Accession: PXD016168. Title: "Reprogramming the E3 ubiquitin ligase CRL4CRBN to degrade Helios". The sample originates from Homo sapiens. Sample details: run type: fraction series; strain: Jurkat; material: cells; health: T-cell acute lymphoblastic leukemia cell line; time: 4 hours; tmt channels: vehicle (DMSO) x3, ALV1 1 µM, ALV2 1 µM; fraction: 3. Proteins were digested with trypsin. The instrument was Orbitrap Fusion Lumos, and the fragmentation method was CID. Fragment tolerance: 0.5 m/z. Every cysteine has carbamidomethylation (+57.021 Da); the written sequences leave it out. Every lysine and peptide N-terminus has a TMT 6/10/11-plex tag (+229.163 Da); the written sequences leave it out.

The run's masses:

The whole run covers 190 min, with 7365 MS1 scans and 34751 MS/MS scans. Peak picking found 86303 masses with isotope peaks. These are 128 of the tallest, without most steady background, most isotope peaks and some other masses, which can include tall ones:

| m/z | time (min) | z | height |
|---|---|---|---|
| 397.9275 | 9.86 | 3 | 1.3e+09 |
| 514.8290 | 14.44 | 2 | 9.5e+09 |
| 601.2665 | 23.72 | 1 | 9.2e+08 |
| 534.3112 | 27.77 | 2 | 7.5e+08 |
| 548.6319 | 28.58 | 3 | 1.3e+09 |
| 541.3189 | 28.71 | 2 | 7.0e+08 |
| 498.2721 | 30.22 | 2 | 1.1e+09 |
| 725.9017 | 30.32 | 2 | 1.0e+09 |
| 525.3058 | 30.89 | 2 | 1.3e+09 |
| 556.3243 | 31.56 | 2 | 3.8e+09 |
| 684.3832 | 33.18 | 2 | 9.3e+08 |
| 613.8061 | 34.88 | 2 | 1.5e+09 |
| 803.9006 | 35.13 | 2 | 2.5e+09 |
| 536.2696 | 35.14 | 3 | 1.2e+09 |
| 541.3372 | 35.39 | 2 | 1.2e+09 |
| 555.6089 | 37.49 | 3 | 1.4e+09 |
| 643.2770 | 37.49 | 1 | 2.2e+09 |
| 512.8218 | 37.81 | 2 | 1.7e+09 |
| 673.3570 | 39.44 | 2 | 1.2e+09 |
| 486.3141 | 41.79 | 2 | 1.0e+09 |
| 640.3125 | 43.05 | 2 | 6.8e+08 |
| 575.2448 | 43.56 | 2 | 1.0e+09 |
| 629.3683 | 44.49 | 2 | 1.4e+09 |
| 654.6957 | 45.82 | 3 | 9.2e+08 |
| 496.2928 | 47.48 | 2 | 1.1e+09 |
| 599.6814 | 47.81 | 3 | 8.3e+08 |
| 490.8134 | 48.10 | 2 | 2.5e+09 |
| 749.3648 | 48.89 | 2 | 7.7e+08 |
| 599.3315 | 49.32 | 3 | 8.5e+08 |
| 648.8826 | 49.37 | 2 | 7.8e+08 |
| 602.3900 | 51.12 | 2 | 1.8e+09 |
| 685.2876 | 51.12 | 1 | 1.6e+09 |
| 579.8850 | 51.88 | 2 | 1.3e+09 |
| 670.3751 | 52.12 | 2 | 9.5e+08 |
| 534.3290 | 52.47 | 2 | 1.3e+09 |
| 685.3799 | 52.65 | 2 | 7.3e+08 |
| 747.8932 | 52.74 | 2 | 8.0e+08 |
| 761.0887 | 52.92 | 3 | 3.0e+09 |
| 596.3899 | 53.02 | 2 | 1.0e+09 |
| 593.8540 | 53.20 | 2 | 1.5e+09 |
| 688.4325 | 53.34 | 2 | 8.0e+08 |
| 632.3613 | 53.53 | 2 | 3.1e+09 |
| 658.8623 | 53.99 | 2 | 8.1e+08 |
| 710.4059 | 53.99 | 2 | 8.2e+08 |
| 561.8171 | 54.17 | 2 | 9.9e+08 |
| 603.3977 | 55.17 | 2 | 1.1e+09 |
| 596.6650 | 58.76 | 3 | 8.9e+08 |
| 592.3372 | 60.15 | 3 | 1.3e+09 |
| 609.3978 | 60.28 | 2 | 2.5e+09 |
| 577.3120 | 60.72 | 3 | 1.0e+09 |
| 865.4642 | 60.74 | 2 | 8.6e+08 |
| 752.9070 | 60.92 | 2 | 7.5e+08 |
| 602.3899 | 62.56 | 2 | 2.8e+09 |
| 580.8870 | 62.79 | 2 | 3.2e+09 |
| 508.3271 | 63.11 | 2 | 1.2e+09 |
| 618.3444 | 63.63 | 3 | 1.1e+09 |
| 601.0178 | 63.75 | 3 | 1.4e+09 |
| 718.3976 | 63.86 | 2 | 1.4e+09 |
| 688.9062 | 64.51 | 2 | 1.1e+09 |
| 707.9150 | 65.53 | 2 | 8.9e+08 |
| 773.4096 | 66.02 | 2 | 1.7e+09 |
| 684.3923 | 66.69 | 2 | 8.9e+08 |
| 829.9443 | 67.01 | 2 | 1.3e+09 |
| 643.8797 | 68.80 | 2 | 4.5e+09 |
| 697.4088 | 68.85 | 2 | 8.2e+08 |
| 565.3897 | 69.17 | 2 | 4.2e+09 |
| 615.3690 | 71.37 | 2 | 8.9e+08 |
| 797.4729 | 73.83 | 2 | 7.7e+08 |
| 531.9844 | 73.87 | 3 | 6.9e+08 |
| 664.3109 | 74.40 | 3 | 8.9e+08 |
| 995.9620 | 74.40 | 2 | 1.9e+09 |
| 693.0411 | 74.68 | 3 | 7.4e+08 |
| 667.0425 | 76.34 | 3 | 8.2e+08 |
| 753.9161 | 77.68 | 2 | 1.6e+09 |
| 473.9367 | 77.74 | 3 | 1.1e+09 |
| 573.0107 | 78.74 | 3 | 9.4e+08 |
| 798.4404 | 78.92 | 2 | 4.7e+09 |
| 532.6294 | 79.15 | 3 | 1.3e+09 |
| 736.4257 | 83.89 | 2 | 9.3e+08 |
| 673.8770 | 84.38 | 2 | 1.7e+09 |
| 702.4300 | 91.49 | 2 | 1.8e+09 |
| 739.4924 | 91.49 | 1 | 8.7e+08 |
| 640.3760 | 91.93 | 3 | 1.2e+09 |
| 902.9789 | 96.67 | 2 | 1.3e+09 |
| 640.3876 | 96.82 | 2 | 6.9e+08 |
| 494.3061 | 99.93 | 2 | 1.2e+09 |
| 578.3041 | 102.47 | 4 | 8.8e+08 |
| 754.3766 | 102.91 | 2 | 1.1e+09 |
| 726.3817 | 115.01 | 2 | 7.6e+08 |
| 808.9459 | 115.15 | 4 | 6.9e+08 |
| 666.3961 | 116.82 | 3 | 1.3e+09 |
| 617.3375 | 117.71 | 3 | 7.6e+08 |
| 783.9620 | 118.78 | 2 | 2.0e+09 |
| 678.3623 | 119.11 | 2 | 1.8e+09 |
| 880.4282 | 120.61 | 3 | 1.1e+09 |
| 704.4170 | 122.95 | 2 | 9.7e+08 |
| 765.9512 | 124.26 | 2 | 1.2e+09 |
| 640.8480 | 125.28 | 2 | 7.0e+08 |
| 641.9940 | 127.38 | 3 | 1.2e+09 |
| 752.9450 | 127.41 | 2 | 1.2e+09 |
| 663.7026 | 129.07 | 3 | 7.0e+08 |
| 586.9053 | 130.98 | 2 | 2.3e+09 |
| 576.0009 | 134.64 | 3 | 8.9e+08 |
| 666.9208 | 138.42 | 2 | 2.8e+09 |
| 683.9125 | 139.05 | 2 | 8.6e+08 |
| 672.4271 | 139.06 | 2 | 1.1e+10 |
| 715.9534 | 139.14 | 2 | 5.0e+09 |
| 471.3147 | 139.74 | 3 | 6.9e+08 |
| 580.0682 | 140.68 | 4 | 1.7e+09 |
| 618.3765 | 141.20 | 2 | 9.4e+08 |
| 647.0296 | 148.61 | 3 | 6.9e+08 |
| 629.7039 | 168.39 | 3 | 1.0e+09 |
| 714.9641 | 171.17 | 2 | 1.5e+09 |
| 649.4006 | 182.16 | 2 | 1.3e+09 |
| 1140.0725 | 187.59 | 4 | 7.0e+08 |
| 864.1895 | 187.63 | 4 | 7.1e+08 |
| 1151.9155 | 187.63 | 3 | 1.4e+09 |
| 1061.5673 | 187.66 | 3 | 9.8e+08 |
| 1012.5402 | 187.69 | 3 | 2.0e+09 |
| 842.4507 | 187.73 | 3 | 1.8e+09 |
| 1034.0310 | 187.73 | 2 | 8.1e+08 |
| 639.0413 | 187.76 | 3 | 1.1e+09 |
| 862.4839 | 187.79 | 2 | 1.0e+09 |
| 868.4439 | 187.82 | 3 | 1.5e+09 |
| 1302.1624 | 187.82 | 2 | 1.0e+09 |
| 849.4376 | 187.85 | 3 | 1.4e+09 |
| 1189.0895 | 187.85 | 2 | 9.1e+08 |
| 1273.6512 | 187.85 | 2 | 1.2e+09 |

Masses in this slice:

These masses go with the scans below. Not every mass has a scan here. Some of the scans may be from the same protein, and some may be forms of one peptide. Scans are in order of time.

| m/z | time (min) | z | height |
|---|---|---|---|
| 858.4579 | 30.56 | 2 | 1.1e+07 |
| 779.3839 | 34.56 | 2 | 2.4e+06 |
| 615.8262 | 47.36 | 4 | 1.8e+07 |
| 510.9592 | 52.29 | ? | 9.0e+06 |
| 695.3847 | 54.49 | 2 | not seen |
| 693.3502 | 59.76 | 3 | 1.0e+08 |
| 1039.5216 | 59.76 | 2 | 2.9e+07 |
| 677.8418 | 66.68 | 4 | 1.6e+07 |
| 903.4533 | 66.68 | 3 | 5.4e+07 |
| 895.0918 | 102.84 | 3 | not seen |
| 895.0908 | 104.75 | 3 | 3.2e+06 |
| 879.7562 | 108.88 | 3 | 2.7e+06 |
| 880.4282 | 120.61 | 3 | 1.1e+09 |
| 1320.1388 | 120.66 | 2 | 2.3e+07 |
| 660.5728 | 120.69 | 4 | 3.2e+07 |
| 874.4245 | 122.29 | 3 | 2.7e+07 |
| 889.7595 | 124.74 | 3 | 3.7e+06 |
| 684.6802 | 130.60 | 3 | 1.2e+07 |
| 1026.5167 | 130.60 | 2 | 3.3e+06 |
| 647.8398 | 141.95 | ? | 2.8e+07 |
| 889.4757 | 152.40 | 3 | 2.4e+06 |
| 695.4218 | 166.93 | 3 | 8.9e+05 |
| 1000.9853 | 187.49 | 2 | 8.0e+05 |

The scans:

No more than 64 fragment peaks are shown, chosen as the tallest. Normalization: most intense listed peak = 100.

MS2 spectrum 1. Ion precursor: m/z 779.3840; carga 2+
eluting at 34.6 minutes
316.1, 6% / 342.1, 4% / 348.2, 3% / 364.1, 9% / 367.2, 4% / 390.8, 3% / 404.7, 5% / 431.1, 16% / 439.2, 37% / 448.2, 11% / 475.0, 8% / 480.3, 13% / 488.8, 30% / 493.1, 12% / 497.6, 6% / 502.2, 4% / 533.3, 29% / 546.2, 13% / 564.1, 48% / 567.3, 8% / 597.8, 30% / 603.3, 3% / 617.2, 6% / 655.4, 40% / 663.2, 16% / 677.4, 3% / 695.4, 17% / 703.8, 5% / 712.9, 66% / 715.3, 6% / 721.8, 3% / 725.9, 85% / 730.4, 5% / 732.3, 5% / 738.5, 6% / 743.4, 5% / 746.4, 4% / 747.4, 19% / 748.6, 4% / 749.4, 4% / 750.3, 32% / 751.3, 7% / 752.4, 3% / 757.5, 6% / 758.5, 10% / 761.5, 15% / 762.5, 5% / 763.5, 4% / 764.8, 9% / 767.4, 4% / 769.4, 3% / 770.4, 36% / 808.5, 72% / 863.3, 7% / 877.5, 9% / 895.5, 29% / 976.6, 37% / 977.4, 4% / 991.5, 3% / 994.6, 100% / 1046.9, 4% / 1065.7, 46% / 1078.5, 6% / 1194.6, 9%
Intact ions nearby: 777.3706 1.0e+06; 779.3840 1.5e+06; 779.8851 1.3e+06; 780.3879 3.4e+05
Fragment assignments: 364.1: y3+ | 493.1: y4+ | 564.1: y5+ | 663.2: y6+ | 750.3: y7+ | 863.3: y8+ | 991.5: y9+ | 1078.5: y10+ | 367.2: b1+ | 480.3: b2+ | 567.3: b3+ | 695.4: b4+ | 808.5: b5+ | 895.5: b6+ | 448.2: b6++ | 994.6: b7+ | 1065.7: b8+ | 533.3: b8++ | 1194.6: b9+ | 597.8: b9++ | 655.4: b10++ | 712.9: b11++ | 546.2: y5-H2O+ | 732.3: y7-H2O+ | 677.4: b4-H2O+ | 877.5: b6-H2O+ | 976.6: b7-H2O+ | 770.4: precursor-H2O++ | 751.3: y7+ isotope | 977.4: b7-H2O+ isotope
Top candidate: HISQISVAEDDD [0.99]

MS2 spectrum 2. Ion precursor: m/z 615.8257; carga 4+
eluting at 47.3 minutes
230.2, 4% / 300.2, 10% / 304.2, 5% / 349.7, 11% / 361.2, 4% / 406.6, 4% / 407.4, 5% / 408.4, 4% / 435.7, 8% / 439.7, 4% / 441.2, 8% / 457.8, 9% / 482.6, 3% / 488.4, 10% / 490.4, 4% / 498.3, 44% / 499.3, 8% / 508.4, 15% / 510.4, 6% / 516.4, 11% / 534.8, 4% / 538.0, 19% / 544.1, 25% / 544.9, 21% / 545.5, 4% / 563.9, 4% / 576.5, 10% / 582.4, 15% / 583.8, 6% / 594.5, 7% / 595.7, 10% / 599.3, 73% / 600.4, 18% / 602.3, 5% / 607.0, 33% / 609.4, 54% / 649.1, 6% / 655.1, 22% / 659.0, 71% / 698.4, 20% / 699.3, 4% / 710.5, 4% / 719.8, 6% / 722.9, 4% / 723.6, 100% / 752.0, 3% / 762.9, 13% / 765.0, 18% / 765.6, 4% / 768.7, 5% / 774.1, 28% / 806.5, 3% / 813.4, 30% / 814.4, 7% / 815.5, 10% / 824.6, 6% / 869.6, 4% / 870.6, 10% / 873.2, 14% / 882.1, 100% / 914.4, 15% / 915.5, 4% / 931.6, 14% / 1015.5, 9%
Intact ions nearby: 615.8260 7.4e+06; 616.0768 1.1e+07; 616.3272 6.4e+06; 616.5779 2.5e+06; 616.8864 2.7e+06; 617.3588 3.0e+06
Fragment assignments: 304.2: y2+ | 441.2: y3+ | 498.3: y4+ | 599.3: y5+ | 300.2: y5++ | 698.4: y6+ | 349.7: y6++ | 813.4: y7+ | 407.4: y7++ | 914.4: y8+ | 457.8: y8++ | 1015.5: y9+ | 508.4: y9++ | 815.5: b3+ | 488.4: b4++ | 609.4: b6++ | 659.0: b7++ | 723.6: b8++ | 774.1: b9++ | 824.6: b10++ | 882.1: b11++ | 931.6: b12++ | 762.9: b16+++ | 765.0: b9-H2O++ | 873.2: b11-H2O++ | 499.3: y4+ isotope | 600.4: y5+ isotope | 699.3: y6+ isotope | 915.5: y8+ isotope
Top candidate: KVECLEVETTDVTGHER [0.99]

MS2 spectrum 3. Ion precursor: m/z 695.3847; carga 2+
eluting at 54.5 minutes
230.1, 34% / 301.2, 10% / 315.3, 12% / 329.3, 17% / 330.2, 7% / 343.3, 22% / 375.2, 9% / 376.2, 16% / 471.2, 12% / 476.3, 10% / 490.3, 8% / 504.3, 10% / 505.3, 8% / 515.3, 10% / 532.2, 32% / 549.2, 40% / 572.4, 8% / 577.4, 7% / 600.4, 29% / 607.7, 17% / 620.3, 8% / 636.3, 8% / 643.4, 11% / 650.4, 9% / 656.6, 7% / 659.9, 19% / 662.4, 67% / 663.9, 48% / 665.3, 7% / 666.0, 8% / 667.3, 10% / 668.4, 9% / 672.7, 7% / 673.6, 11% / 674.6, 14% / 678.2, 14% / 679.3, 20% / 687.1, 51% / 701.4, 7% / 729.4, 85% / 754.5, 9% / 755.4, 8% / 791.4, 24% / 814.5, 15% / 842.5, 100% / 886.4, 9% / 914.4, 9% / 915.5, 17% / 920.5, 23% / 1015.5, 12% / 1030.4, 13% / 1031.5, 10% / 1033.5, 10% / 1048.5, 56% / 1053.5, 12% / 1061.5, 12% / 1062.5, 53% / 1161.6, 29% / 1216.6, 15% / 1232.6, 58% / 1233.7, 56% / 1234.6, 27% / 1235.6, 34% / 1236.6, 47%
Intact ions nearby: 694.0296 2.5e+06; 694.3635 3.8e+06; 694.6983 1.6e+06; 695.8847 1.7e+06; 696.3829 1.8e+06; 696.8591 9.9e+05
Fragment assignments: 376.2: y1+ | 504.3: y2+ | 667.3: y3+ | 754.5: y4+ | 914.4: y5+ | 1061.5: y6+ | 329.3: b1+ | 476.3: b2+ | 636.3: b3+ | 886.4: b5+ | 650.4: y3-NH3+ | 301.2: a1+
Top candidate: VFCSYQK [0.90]

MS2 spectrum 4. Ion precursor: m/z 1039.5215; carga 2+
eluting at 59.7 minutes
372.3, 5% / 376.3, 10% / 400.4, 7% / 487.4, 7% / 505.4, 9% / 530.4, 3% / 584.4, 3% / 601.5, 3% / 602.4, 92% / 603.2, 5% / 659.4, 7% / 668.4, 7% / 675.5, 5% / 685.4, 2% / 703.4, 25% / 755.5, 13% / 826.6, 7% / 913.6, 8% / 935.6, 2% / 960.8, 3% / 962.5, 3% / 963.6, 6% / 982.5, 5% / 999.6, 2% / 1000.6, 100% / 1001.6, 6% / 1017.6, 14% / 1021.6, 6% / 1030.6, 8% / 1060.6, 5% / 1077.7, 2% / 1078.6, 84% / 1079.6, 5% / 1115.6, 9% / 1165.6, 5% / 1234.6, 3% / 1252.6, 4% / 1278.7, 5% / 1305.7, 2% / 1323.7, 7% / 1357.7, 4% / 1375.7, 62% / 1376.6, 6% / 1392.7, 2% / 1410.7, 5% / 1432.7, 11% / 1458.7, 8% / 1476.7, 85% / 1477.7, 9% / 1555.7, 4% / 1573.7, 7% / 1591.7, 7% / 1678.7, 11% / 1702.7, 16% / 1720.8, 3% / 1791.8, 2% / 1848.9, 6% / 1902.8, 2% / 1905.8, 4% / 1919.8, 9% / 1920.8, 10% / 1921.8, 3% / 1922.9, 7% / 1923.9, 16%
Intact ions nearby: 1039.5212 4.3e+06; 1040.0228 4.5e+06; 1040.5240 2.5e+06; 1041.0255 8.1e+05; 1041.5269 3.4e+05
Fragment assignments: 376.3: y1+ | 505.4: y2+ | 668.4: y3+ | 755.5: y4+ | 826.6: y5+ | 913.6: y6+ | 1000.6: y7+ | 1115.6: y8+ | 1278.7: y9+ | 1375.7: y10+ | 1476.7: y11+ | 1591.7: y12+ | 1678.7: y13+ | 1791.8: y14+ | 400.4: b2+ | 602.4: b4+ | 703.4: b5+ | 963.6: b7+ | 1078.6: b8+ | 1165.6: b9+ | 1252.6: b10+ | 1323.7: b11+ | 1410.7: b12+ | 1702.7: b14+ | 982.5: y7-H2O+ | 1357.7: y10-H2O+ | 1458.7: y11-H2O+ | 584.4: b4-H2O+ | 685.4: b5-H2O+ | 1060.6: b8-H2O+ | 1234.6: b10-H2O+ | 1305.7: b11-H2O+ | 1392.7: b12-H2O+ | 1555.7: b13-H2O+ | 372.3: a2+ | 675.5: a5+ | 935.6: a7+ | 1030.6: precursor-H2O++ | 603.2: b4+ isotope | 1001.6: y7+ isotope | 1079.6: b8+ isotope | 1376.6: y10+ isotope | 1477.7: y11+ isotope
Top candidate: GLSDTPYDSSASYEK [0.99]

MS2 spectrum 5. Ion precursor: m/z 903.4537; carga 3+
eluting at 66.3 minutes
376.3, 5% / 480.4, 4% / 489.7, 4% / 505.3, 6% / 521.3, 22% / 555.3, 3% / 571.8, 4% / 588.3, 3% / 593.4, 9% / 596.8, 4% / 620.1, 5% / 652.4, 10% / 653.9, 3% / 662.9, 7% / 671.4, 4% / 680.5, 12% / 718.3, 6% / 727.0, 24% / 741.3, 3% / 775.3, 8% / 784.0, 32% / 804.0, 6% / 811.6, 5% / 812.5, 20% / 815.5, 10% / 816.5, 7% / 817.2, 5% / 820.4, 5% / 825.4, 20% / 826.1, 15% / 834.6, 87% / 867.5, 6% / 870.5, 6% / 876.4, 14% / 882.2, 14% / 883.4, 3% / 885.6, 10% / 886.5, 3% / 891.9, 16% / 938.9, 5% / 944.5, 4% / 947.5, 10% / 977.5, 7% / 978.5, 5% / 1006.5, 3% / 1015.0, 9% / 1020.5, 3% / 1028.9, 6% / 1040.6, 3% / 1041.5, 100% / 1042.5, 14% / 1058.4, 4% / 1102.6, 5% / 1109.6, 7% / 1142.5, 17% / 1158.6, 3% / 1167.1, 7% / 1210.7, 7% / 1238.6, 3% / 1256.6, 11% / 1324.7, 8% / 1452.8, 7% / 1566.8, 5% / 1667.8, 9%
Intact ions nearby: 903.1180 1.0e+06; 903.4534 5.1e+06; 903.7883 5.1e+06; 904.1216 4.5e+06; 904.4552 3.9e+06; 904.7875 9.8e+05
Fragment assignments: 376.3: y1+ | 505.3: y2+ | 815.5: y4+ | 944.5: y5+ | 1041.5: y6+ | 521.3: y6++ | 1142.5: y7+ | 571.8: y7++ | 1256.6: y8+ | 1015.0: y15++ | 1058.4: y16++ | 480.4: b2+ | 593.4: b3+ | 680.5: b4+ | 1109.6: b8+ | 555.3: b8++ | 1210.7: b9+ | 1324.7: b10+ | 662.9: b10++ | 1452.8: b11+ | 727.0: b11++ | 1566.8: b12+ | 784.0: b12++ | 1667.8: b13+ | 834.6: b13++ | 947.5: b15++ | 1028.9: b16++ | 1102.6: b17++ | 1167.1: b18++ | 1238.6: y8-H2O+ | 596.8: b9-H2O++ | 653.9: b10-H2O++ | 825.4: b13-H2O++ | 652.4: y3+ or a4+ | 775.3: b12-H2O++ or b12-NH3++ | 1042.5: y6+ isotope
Top candidate: LHISPSNMTNQNTPEYM(+15.99)EK [0.99]

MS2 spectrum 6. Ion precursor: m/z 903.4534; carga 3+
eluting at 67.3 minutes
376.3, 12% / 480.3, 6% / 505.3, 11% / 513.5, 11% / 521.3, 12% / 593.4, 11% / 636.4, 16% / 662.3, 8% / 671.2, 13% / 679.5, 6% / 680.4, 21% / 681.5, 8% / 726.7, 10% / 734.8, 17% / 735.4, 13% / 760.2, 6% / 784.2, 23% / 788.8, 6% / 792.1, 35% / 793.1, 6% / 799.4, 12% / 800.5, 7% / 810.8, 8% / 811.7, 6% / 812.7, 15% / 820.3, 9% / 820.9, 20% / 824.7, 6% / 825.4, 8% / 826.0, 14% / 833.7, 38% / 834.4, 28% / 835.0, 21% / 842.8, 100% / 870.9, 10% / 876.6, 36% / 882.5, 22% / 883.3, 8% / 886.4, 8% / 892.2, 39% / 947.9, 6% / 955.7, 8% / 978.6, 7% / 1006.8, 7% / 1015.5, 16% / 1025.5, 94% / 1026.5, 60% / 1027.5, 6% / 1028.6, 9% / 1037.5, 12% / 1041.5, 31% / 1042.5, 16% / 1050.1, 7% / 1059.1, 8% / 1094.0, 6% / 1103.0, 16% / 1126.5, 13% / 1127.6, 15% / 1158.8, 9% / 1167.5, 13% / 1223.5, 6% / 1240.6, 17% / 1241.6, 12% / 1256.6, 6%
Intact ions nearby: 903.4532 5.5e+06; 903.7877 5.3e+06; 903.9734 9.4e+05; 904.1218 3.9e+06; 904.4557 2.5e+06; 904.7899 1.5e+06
The same precursor as scan 5. A modification may sit on another residue here, which would move the fragments between the two sites. The peaks in common include that scan's b2+, b3+, b4+, b17++, b18++, y1+ and y2+.
Fragment assignments: 376.3: y1+ | 505.3: y2+ | 636.4: y3+ | 799.4: y4+ | 1025.5: y6+ | 513.5: y6++ | 1126.5: y7+ | 1240.6: y8+ | 480.3: b2+ | 593.4: b3+ | 680.4: b4+ | 978.6: b7+ | 671.2: b10++ | 734.8: b11++ | 792.1: b12++ | 842.8: b13++ | 955.7: b15++ | 1037.5: b16++ | 1103.0: b17++ | 1167.5: b18++ | 1223.5: y8-NH3+ | 681.5: b4+ isotope | 800.5: y4+ isotope | 1026.5: y6+ isotope | 1241.6: y8+ isotope
Top candidate: LHISPSNM(+15.99)TNQNTPEYMEK [0.99]

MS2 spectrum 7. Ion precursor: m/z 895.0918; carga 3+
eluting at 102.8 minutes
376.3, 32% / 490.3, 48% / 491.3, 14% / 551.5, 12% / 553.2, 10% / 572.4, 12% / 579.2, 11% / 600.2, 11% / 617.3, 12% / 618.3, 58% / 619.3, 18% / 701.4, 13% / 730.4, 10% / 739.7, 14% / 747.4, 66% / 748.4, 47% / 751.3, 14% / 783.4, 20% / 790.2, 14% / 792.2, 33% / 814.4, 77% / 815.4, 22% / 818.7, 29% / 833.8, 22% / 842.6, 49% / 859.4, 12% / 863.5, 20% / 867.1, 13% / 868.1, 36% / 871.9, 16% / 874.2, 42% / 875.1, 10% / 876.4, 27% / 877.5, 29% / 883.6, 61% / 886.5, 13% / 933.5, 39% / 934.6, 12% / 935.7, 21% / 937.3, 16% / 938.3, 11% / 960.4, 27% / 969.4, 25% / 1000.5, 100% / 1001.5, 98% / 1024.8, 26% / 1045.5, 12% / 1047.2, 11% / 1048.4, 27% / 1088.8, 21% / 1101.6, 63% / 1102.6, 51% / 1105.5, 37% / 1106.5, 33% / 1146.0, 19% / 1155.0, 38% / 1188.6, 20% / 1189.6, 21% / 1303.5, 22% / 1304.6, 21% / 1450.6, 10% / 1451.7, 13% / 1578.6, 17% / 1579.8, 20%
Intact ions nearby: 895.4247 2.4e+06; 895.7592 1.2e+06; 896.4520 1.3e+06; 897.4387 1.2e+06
Fragment assignments: 376.3: y1+ | 490.3: y2+ | 618.3: y3+ | 747.4: y4+ | 876.4: y5+ | 933.5: y6+ | 1048.4: y7+ | 1105.5: y8+ | 617.3: y9++ | 792.2: y12++ | 842.6: y13++ | 935.7: y14++ | 572.4: b3+ | 701.4: b4+ | 814.4: b5+ | 1000.5: b6+ | 1101.6: b7+ | 1188.6: b8+ | 1303.5: b9+ | 1450.6: b10+ | 1578.6: b11+ | 790.2: b11++ | 818.7: b12++ | 969.4: b15++ | 730.4: y4-NH3+ | 859.4: y5-NH3+ | 867.1: b13-H2O++ | 491.3: y2+ isotope | 619.3: y3+ isotope | 815.4: b5+ isotope | 934.6: y6+ isotope | 1102.6: b7+ isotope | 1106.5: y8+ isotope | 1304.6: b9+ isotope | 1579.8: b11+ isotope
Top candidate: DNLT(+27.99)LWTSDM(+15.99)QGDGEEQNK [0.85]

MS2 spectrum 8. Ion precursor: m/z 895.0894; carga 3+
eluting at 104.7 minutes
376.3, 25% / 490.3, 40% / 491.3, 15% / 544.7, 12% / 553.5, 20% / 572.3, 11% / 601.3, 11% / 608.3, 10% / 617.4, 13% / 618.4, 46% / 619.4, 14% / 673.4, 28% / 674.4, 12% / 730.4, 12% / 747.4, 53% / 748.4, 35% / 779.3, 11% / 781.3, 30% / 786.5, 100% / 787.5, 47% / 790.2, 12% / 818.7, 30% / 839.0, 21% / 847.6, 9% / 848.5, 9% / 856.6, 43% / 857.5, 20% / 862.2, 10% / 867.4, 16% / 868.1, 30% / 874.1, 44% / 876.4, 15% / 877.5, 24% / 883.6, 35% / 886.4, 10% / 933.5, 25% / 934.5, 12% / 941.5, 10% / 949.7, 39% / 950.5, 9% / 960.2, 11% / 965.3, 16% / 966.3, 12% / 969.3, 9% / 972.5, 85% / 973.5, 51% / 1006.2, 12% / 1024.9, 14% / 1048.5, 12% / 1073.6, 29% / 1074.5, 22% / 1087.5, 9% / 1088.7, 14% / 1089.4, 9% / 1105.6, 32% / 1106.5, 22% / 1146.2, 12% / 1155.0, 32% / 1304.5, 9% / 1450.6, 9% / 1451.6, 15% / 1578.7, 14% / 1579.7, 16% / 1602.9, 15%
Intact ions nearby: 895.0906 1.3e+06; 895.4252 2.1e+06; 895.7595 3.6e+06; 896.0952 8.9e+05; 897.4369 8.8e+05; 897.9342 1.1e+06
The same precursor as scan 7, but 2 min later. A modification may sit on another residue here, which would move the fragments between the two sites. Recurring here: that scan's y2+, y3+, y4+, y5+, y6+, y7+, y8+ and y9++.
Fragment assignments: 376.3: y1+ | 490.3: y2+ | 618.4: y3+ | 747.4: y4+ | 876.4: y5+ | 933.5: y6+ | 1048.5: y7+ | 1105.6: y8+ | 553.5: y8++ | 617.4: y9++ | 856.6: y13++ | 949.7: y14++ | 1006.2: y15++ | 572.3: b3+ | 673.4: b4+ | 786.5: b5+ | 972.5: b6+ | 1073.6: b7+ | 1450.6: b10+ | 1578.7: b11+ | 790.2: b11++ | 818.7: b12++ | 601.3: y3-NH3+ | 730.4: y4-NH3+ | 1087.5: y8-H2O+ | 608.3: y9-H2O++ | 1088.7: b17-H2O++ | 491.3: y2+ isotope | 619.4: y3+ isotope | 674.4: b4+ isotope | 787.5: b5+ isotope | 934.5: y6+ isotope | 973.5: b6+ isotope | 1074.5: b7+ isotope | 1106.5: y8+ isotope | 1579.7: b11+ isotope
Top candidate: DNLTLWTS(+27.99)DM(+15.99)QGDGEEQNK [0.80]; DNLTLWT(+27.99)SDM(+15.99)QGDGEEQNK [0.05]
Too few site-determining ions to place the modification firmly.

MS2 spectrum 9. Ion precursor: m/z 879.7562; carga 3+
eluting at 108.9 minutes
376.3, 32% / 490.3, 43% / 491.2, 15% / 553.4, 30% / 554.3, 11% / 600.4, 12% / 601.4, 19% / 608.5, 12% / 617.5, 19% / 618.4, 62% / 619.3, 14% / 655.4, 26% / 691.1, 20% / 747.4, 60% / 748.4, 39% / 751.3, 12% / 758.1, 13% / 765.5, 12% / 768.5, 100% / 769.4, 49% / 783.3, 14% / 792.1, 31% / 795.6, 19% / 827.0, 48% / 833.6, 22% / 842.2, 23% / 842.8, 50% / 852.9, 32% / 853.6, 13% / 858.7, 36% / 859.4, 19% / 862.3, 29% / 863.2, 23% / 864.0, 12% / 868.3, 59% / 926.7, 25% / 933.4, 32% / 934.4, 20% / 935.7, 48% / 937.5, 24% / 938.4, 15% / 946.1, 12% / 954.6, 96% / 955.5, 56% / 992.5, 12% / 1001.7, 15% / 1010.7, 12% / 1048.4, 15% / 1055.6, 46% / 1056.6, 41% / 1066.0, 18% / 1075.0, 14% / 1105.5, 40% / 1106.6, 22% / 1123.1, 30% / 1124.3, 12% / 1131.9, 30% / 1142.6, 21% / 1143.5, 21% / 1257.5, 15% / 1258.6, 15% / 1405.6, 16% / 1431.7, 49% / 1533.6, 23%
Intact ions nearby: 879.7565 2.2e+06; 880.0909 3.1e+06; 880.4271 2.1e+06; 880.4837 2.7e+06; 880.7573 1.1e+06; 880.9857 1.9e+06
Against scan 7, this peptide measures about 46.01 Da lighter. Recurring here: scan 7's y4+, y6+, y7+, y8+, y9++, y12++, y13++ and y14++. Moved by the same mass: that scan's b4+ to 655.4, b5+ to 768.5, b6+ to 954.6, b7+ to 1055.6, b8+ to 1142.6.
Fragment assignments: 376.3: y1+ | 490.3: y2+ | 618.4: y3+ | 747.4: y4+ | 933.4: y6+ | 1048.4: y7+ | 1105.5: y8+ | 553.4: y8++ | 617.5: y9++ | 691.1: y10++ | 792.1: y12++ | 842.8: y13++ | 935.7: y14++ | 655.4: b4+ | 768.5: b5+ | 954.6: b6+ | 1055.6: b7+ | 1142.6: b8+ | 1257.5: b9+ | 795.6: b12++ | 852.9: b13++ | 946.1: b15++ | 1010.7: b16++ | 1131.9: b18++ | 600.4: y3-H2O+ | 601.4: y3-NH3+ | 859.4: y5-NH3+ | 608.5: y9-H2O++ | 758.1: b11-H2O++ | 491.2: y2+ isotope | 619.3: y3+ isotope | 769.4: b5+ isotope | 934.4: y6+ isotope | 955.5: b6+ isotope | 1106.6: y8+ isotope | 1258.6: b9+ isotope
Top candidate: D(-18.01)NLTLWTSDM(+15.99)QGDGEEQNK [0.75]; DNLT(-18.01)LWTSDM(+15.99)QGDGEEQNK [0.10]
Too few site-determining ions to place the modification firmly.

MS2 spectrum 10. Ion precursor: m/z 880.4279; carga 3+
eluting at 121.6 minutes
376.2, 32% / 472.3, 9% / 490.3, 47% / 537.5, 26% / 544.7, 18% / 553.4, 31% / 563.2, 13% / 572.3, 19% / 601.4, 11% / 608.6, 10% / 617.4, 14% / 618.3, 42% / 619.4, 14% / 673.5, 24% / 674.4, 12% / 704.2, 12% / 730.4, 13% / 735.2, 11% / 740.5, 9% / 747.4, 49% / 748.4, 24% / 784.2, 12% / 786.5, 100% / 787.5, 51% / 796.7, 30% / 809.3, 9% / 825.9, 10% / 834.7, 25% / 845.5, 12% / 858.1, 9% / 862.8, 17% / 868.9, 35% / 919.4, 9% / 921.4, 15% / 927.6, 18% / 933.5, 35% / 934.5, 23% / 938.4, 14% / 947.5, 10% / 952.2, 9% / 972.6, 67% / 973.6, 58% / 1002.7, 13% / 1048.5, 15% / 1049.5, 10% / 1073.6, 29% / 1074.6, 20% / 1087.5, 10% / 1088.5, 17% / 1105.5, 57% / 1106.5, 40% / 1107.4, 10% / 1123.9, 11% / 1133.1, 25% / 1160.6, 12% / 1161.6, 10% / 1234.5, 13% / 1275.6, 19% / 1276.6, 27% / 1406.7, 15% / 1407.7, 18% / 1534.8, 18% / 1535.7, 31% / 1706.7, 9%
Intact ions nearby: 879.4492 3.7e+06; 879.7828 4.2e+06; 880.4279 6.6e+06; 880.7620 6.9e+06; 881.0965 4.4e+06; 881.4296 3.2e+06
Compared with scan 7, the neutral mass is about 43.99 Da lighter. Shared peaks include that scan's y1+, y2+, y3+, y4+, y6+, y7+, y8+ and y9++. Moved by the same mass, divided by the ion's charge: that scan's b10+ to 1406.7, b11+ to 1534.8, b12++ to 796.7.
Fragment assignments: 376.2: y1+ | 490.3: y2+ | 618.3: y3+ | 747.4: y4+ | 933.5: y6+ | 1048.5: y7+ | 1105.5: y8+ | 553.4: y8++ | 617.4: y9++ | 740.5: y11++ | 784.2: y12++ | 834.7: y13++ | 927.6: y14++ | 572.3: b3+ | 673.5: b4+ | 786.5: b5+ | 972.6: b6+ | 1073.6: b7+ | 1160.6: b8+ | 1275.6: b9+ | 1406.7: b10+ | 704.2: b10++ | 1534.8: b11+ | 796.7: b12++ | 1706.7: b13+ | 472.3: y2-H2O+ | 601.4: y3-NH3+ | 730.4: y4-NH3+ | 1087.5: y8-H2O+ | 1088.5: y8-NH3+ | 619.4: y3+ isotope | 674.4: b4+ isotope | 748.4: y4+ isotope | 787.5: b5+ isotope | 934.5: y6+ isotope | 1049.5: y7+ isotope | 1074.6: b7+ isotope | 1106.5: y8+ isotope | 1161.6: b8+ isotope
Top candidate: DNLTLWTSDMQGDGEEQNK [0.99]

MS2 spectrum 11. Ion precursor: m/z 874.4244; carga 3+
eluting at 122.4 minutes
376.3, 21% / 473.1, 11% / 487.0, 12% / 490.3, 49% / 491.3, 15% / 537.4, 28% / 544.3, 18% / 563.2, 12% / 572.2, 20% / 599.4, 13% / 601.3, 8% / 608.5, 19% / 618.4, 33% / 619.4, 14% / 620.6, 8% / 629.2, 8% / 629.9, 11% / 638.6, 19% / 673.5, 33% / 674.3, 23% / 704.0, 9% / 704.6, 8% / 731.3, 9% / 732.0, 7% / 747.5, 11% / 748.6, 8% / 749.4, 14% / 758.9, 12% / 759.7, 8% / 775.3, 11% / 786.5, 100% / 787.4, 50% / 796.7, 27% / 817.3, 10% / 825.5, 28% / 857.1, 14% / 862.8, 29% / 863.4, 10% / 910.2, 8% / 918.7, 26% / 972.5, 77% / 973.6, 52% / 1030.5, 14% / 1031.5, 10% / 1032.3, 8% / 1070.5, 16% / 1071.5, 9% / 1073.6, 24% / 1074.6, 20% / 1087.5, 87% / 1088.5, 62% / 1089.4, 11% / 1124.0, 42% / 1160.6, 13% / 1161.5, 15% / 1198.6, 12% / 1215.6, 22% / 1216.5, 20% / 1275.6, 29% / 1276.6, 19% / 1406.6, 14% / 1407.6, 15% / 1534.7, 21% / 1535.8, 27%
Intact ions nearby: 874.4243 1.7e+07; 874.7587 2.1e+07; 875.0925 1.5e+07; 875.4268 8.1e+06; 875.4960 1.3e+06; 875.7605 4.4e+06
Compared with scan 10, the neutral mass is about 18.01 Da lighter. The peaks in common include scan 10's b10+, b10++, b11+, b12++, y1+, y2+, y3+ and y4+. Shifted by that mass, divided by the ion's charge: scan 10's y7+ to 1030.5, y8+ to 1087.5, y9++ to 608.5, y11++ to 731.3, y12++ to 775.3.
Fragment assignments: 376.3: y1+ | 490.3: y2+ | 618.4: y3+ | 747.5: y4+ | 1030.5: y7+ | 1087.5: y8+ | 1215.6: y9+ | 608.5: y9++ | 731.3: y11++ | 775.3: y12++ | 825.5: y13++ | 918.7: y14++ | 572.2: b3+ | 786.5: b5+ | 972.5: b6+ | 1073.6: b7+ | 537.4: b7++ | 1160.6: b8+ | 1275.6: b9+ | 638.6: b9++ | 1406.6: b10+ | 704.0: b10++ | 1534.7: b11+ | 796.7: b12++ | 601.3: y3-NH3+ | 1070.5: y8-NH3+ | 1198.6: y9-NH3+ | 599.4: y9-H2O++ | 629.2: b9-H2O++ | 758.9: b11-H2O++ | 544.3: a3+ or y8++ | 673.5: b4+ or y10++ | 491.3: y2+ isotope | 619.4: y3+ isotope | 787.4: b5+ isotope | 973.6: b6+ isotope | 1031.5: y7+ isotope | 1071.5: y8-NH3+ isotope | 1074.6: b7+ isotope | 1088.5: y8+ isotope | 1216.5: y9+ isotope | 1276.6: b9+ isotope | 1407.6: b10+ isotope
Top candidate: DNLTLWTSDMQGD(-18.01)GEEQNK [0.70]; DNLTLWTSDMQGDGE(-18.01)EQNK [0.10]
Too few site-determining ions to place the modification firmly.

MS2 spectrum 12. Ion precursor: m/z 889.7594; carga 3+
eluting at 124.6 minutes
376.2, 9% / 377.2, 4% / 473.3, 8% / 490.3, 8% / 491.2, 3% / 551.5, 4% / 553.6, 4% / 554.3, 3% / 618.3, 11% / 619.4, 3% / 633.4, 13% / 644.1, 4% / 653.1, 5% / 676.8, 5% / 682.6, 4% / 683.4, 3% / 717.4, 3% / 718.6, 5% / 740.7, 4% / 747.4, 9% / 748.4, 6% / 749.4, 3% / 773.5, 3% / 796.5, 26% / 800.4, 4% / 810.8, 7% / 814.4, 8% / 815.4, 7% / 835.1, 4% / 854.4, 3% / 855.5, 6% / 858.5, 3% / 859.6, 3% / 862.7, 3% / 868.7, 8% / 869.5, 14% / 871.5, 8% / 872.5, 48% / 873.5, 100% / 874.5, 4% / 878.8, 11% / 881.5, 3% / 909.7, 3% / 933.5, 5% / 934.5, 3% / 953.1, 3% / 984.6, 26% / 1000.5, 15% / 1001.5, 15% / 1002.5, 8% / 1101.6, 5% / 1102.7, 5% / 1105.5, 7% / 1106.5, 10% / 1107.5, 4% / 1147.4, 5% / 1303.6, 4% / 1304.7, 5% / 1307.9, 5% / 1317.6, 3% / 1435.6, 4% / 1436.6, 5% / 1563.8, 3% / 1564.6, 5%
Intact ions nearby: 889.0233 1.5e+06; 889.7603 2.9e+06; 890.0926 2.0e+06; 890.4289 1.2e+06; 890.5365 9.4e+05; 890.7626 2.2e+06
Against scan 7, this peptide measures about 16.00 Da lighter. The peaks in common include that scan's b7+, b9+, y1+, y2+, y3+, y4+, y6+ and y8+.
Fragment assignments: 376.2: y1+ | 490.3: y2+ | 618.3: y3+ | 747.4: y4+ | 933.5: y6+ | 1105.5: y8+ | 814.4: b5+ | 1000.5: b6+ | 1101.6: b7+ | 1303.6: b9+ | 473.3: y2-NH3+ | 858.5: y5-H2O+ | 554.3: b3-H2O+ | 796.5: b5-H2O+ | 491.2: y2+ isotope | 619.4: y3+ isotope | 748.4: y4+ isotope | 934.5: y6+ isotope
Top candidate: DNLT(+27.99)LWTSDMQGDGEEQNK [0.85]

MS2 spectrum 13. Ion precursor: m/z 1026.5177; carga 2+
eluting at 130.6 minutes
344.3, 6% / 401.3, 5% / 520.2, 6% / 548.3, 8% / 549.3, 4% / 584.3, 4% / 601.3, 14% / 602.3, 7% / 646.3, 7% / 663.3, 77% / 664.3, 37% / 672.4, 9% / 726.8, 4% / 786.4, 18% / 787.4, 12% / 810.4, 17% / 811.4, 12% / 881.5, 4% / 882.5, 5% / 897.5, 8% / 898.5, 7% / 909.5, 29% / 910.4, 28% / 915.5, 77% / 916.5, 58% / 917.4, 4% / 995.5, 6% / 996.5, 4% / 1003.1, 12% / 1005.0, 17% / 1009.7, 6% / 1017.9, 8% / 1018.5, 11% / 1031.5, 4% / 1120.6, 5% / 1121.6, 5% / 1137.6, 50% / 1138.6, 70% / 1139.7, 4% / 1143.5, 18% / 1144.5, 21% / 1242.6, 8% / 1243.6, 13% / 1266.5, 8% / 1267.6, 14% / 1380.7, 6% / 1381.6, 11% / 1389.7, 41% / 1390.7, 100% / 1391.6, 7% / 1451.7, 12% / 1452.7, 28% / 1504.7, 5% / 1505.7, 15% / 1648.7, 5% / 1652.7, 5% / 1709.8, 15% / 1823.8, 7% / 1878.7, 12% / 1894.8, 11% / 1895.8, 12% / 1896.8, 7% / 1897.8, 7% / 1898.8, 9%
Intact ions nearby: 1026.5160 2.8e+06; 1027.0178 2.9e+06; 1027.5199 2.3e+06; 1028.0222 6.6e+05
Fragment assignments: 601.3: y5+ | 672.4: y6+ | 786.4: y7+ | 915.5: y8+ | 1143.5: y10+ | 1242.6: y11+ | 1389.7: y12+ | 1504.7: y13+ | 344.3: b1+ | 401.3: b2+ | 548.3: b3+ | 663.3: b4+ | 810.4: b5+ | 909.5: b6+ | 1137.6: b8+ | 1266.5: b9+ | 1380.7: b10+ | 1451.7: b11+ | 584.3: y5-NH3+ | 897.5: y8-H2O+ | 646.3: b4-NH3+ | 1120.6: b8-NH3+ | 520.2: a3+ | 881.5: a6+ | 549.3: b3+ isotope | 602.3: y5+ isotope | 664.3: b4+ isotope | 787.4: y7+ isotope
Top candidate: NGFDFVIDENAPVTER [0.99]

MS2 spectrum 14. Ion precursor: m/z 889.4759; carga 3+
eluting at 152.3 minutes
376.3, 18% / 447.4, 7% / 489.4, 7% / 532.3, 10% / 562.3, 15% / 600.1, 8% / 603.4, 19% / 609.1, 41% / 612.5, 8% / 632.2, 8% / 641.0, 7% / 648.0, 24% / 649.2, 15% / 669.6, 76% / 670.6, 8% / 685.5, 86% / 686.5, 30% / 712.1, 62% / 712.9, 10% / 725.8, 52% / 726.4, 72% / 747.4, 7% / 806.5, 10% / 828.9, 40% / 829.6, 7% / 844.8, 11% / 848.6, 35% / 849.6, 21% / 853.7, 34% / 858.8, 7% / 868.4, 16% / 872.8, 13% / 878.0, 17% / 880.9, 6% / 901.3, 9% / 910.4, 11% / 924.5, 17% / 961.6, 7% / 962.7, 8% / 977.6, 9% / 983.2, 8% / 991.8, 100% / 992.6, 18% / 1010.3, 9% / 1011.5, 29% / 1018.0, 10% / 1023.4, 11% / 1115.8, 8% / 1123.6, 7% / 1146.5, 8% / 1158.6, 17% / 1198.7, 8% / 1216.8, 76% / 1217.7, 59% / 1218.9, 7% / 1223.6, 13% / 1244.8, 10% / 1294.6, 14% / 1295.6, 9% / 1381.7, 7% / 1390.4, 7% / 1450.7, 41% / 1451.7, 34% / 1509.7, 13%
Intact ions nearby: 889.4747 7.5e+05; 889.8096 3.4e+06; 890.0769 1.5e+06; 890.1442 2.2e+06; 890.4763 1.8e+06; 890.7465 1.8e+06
Fragment assignments: 376.3: y1+ | 489.4: y2+ | 685.5: y4+ | 848.6: y5+ | 961.6: y6+ | 532.3: y7++ | 1216.8: y9+ | 609.1: y9++ | 641.0: b8++ | 669.6: b9++ | 1450.7: b10+ | 725.8: b10++ | 853.7: b13++ | 910.4: b14++ | 991.8: b15++ | 600.1: y9-H2O++ | 686.5: y4+ isotope | 849.6: y5+ isotope | 1217.7: y9+ isotope | 1451.7: b10+ isotope
Top candidate: CHNYLESM(+15.99)GLPGTLYPVIK [0.99]

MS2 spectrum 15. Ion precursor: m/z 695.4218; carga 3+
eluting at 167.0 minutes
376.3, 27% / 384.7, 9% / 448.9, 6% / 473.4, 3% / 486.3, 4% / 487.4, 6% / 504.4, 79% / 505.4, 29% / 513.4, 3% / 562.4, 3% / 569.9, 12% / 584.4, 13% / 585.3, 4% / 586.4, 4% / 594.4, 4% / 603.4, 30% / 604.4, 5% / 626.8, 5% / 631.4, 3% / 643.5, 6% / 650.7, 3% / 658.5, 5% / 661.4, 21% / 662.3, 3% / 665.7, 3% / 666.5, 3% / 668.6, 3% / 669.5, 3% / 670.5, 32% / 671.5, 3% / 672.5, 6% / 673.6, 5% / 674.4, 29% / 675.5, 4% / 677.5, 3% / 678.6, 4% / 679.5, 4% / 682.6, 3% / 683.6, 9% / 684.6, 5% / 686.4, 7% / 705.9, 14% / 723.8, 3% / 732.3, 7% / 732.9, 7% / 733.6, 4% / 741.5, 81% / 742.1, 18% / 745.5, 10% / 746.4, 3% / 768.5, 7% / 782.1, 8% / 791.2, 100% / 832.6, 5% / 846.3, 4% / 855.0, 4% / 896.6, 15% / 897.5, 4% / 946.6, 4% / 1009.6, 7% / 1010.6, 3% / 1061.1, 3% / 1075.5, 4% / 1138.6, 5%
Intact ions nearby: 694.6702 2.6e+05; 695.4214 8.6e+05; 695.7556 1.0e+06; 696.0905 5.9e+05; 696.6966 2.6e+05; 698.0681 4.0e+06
Fragment assignments: 376.3: y1+ | 504.4: y2+ | 603.4: y3+ | 674.4: y4+ | 745.5: y5+ | 832.6: y6+ | 946.6: y7+ | 513.4: b3+ | 584.4: b4+ | 768.5: b6+ | 384.7: b6++ | 896.6: b7+ | 1009.6: b8+ | 1138.6: b9+ | 569.9: b9++ | 670.5: b11++ | 705.9: b12++ | 741.5: b13++ | 791.2: b14++ | 855.0: b15++ | 486.3: y2-H2O+ | 679.5: b5-H2O+ | 661.4: b11-H2O++ | 585.3: b4+ isotope | 604.4: y3+ isotope | 675.5: y4+ isotope | 746.4: y5+ isotope | 897.5: b7+ isotope | 1010.6: b8+ isotope
Top candidate: AVLALAQIENSAAVQK [0.99]

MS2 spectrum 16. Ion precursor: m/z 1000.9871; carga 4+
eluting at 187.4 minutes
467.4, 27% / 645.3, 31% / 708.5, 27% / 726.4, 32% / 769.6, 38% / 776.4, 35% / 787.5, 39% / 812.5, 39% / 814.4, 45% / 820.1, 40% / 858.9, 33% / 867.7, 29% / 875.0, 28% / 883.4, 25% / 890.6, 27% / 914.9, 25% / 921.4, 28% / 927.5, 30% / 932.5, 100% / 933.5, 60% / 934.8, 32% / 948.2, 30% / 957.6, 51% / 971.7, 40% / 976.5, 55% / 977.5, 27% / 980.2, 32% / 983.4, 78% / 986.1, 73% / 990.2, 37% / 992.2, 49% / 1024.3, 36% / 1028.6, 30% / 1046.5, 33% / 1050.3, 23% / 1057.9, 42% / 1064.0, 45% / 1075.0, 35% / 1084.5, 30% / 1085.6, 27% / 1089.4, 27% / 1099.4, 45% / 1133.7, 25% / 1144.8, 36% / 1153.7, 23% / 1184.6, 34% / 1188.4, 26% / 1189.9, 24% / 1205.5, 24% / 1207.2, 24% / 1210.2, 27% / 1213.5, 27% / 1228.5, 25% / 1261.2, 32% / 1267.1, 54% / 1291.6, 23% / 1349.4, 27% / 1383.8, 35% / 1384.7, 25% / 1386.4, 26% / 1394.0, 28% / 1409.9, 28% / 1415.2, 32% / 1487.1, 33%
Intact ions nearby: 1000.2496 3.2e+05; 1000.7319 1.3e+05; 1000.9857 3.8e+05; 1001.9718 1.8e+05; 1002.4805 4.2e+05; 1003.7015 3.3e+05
Fragment assignments: no assignments
Top candidate: no confident match

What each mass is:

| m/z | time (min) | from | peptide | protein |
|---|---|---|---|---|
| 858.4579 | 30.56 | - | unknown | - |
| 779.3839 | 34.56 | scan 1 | HISQISVAEDDD | HINT1 |
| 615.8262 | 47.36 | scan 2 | KVECLEVETTDVTGHER | R3HCC1L |
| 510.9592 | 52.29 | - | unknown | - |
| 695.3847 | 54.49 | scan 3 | VFCSYQK | R3HCC1L |
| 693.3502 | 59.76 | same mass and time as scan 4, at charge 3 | GLSDTPYDSSASYEK | IKZF1 |
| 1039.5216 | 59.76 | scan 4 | GLSDTPYDSSASYEK | IKZF1 |
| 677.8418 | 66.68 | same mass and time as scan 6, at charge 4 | LHISPSNM(+15.99)TNQNTPEYMEK | HDAC2 |
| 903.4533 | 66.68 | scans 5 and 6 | LHISPSNMTNQNTPEYM(+15.99)EK | HDAC2 |
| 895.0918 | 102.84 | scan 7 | DNLT(+27.99)LWTSDM(+15.99)QGDGEEQNK | YWHAE |
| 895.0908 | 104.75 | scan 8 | DNLTLWTS(+27.99)DM(+15.99)QGDGEEQNK (site uncertain) | YWHAE |
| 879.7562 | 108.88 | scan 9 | D(-18.01)NLTLWTSDM(+15.99)QGDGEEQNK (site uncertain) | YWHAE |
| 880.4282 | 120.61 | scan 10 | DNLTLWTSDMQGDGEEQNK | YWHAE |
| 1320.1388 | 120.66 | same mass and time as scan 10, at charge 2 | DNLTLWTSDMQGDGEEQNK | YWHAE |
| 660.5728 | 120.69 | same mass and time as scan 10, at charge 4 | DNLTLWTSDMQGDGEEQNK | YWHAE |
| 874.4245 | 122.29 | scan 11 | DNLTLWTSDMQGD(-18.01)GEEQNK (site uncertain) | YWHAE |
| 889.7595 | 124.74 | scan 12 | DNLT(+27.99)LWTSDMQGDGEEQNK | YWHAE |
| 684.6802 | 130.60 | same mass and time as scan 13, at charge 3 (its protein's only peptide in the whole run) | NGFDFVIDENAPVTER | PMS2 (rests on one peptide) |
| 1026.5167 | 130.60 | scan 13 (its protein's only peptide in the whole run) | NGFDFVIDENAPVTER | PMS2 (rests on one peptide) |
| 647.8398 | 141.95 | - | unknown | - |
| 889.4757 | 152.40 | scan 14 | CHNYLESM(+15.99)GLPGTLYPVIK | IKZF1 |
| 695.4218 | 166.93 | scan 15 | AVLALAQIENSAAVQK | GBP1 (or a close relative) |
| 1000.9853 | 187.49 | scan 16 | unknown | - |

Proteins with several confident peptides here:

- Scans 2 and 3: 2 peptides of Coiled-coil domain-containing protein R3HCC1L (R3HCC1L, Q7Z5L2). These scans cover residues 144-160 and 663-669 of its 792 residues.
- Scans 4 and 14: 2 peptides of DNA-binding protein Ikaros (IKZF1, Q13422). These scans cover residues 223-241 and 287-301 of its 519 residues.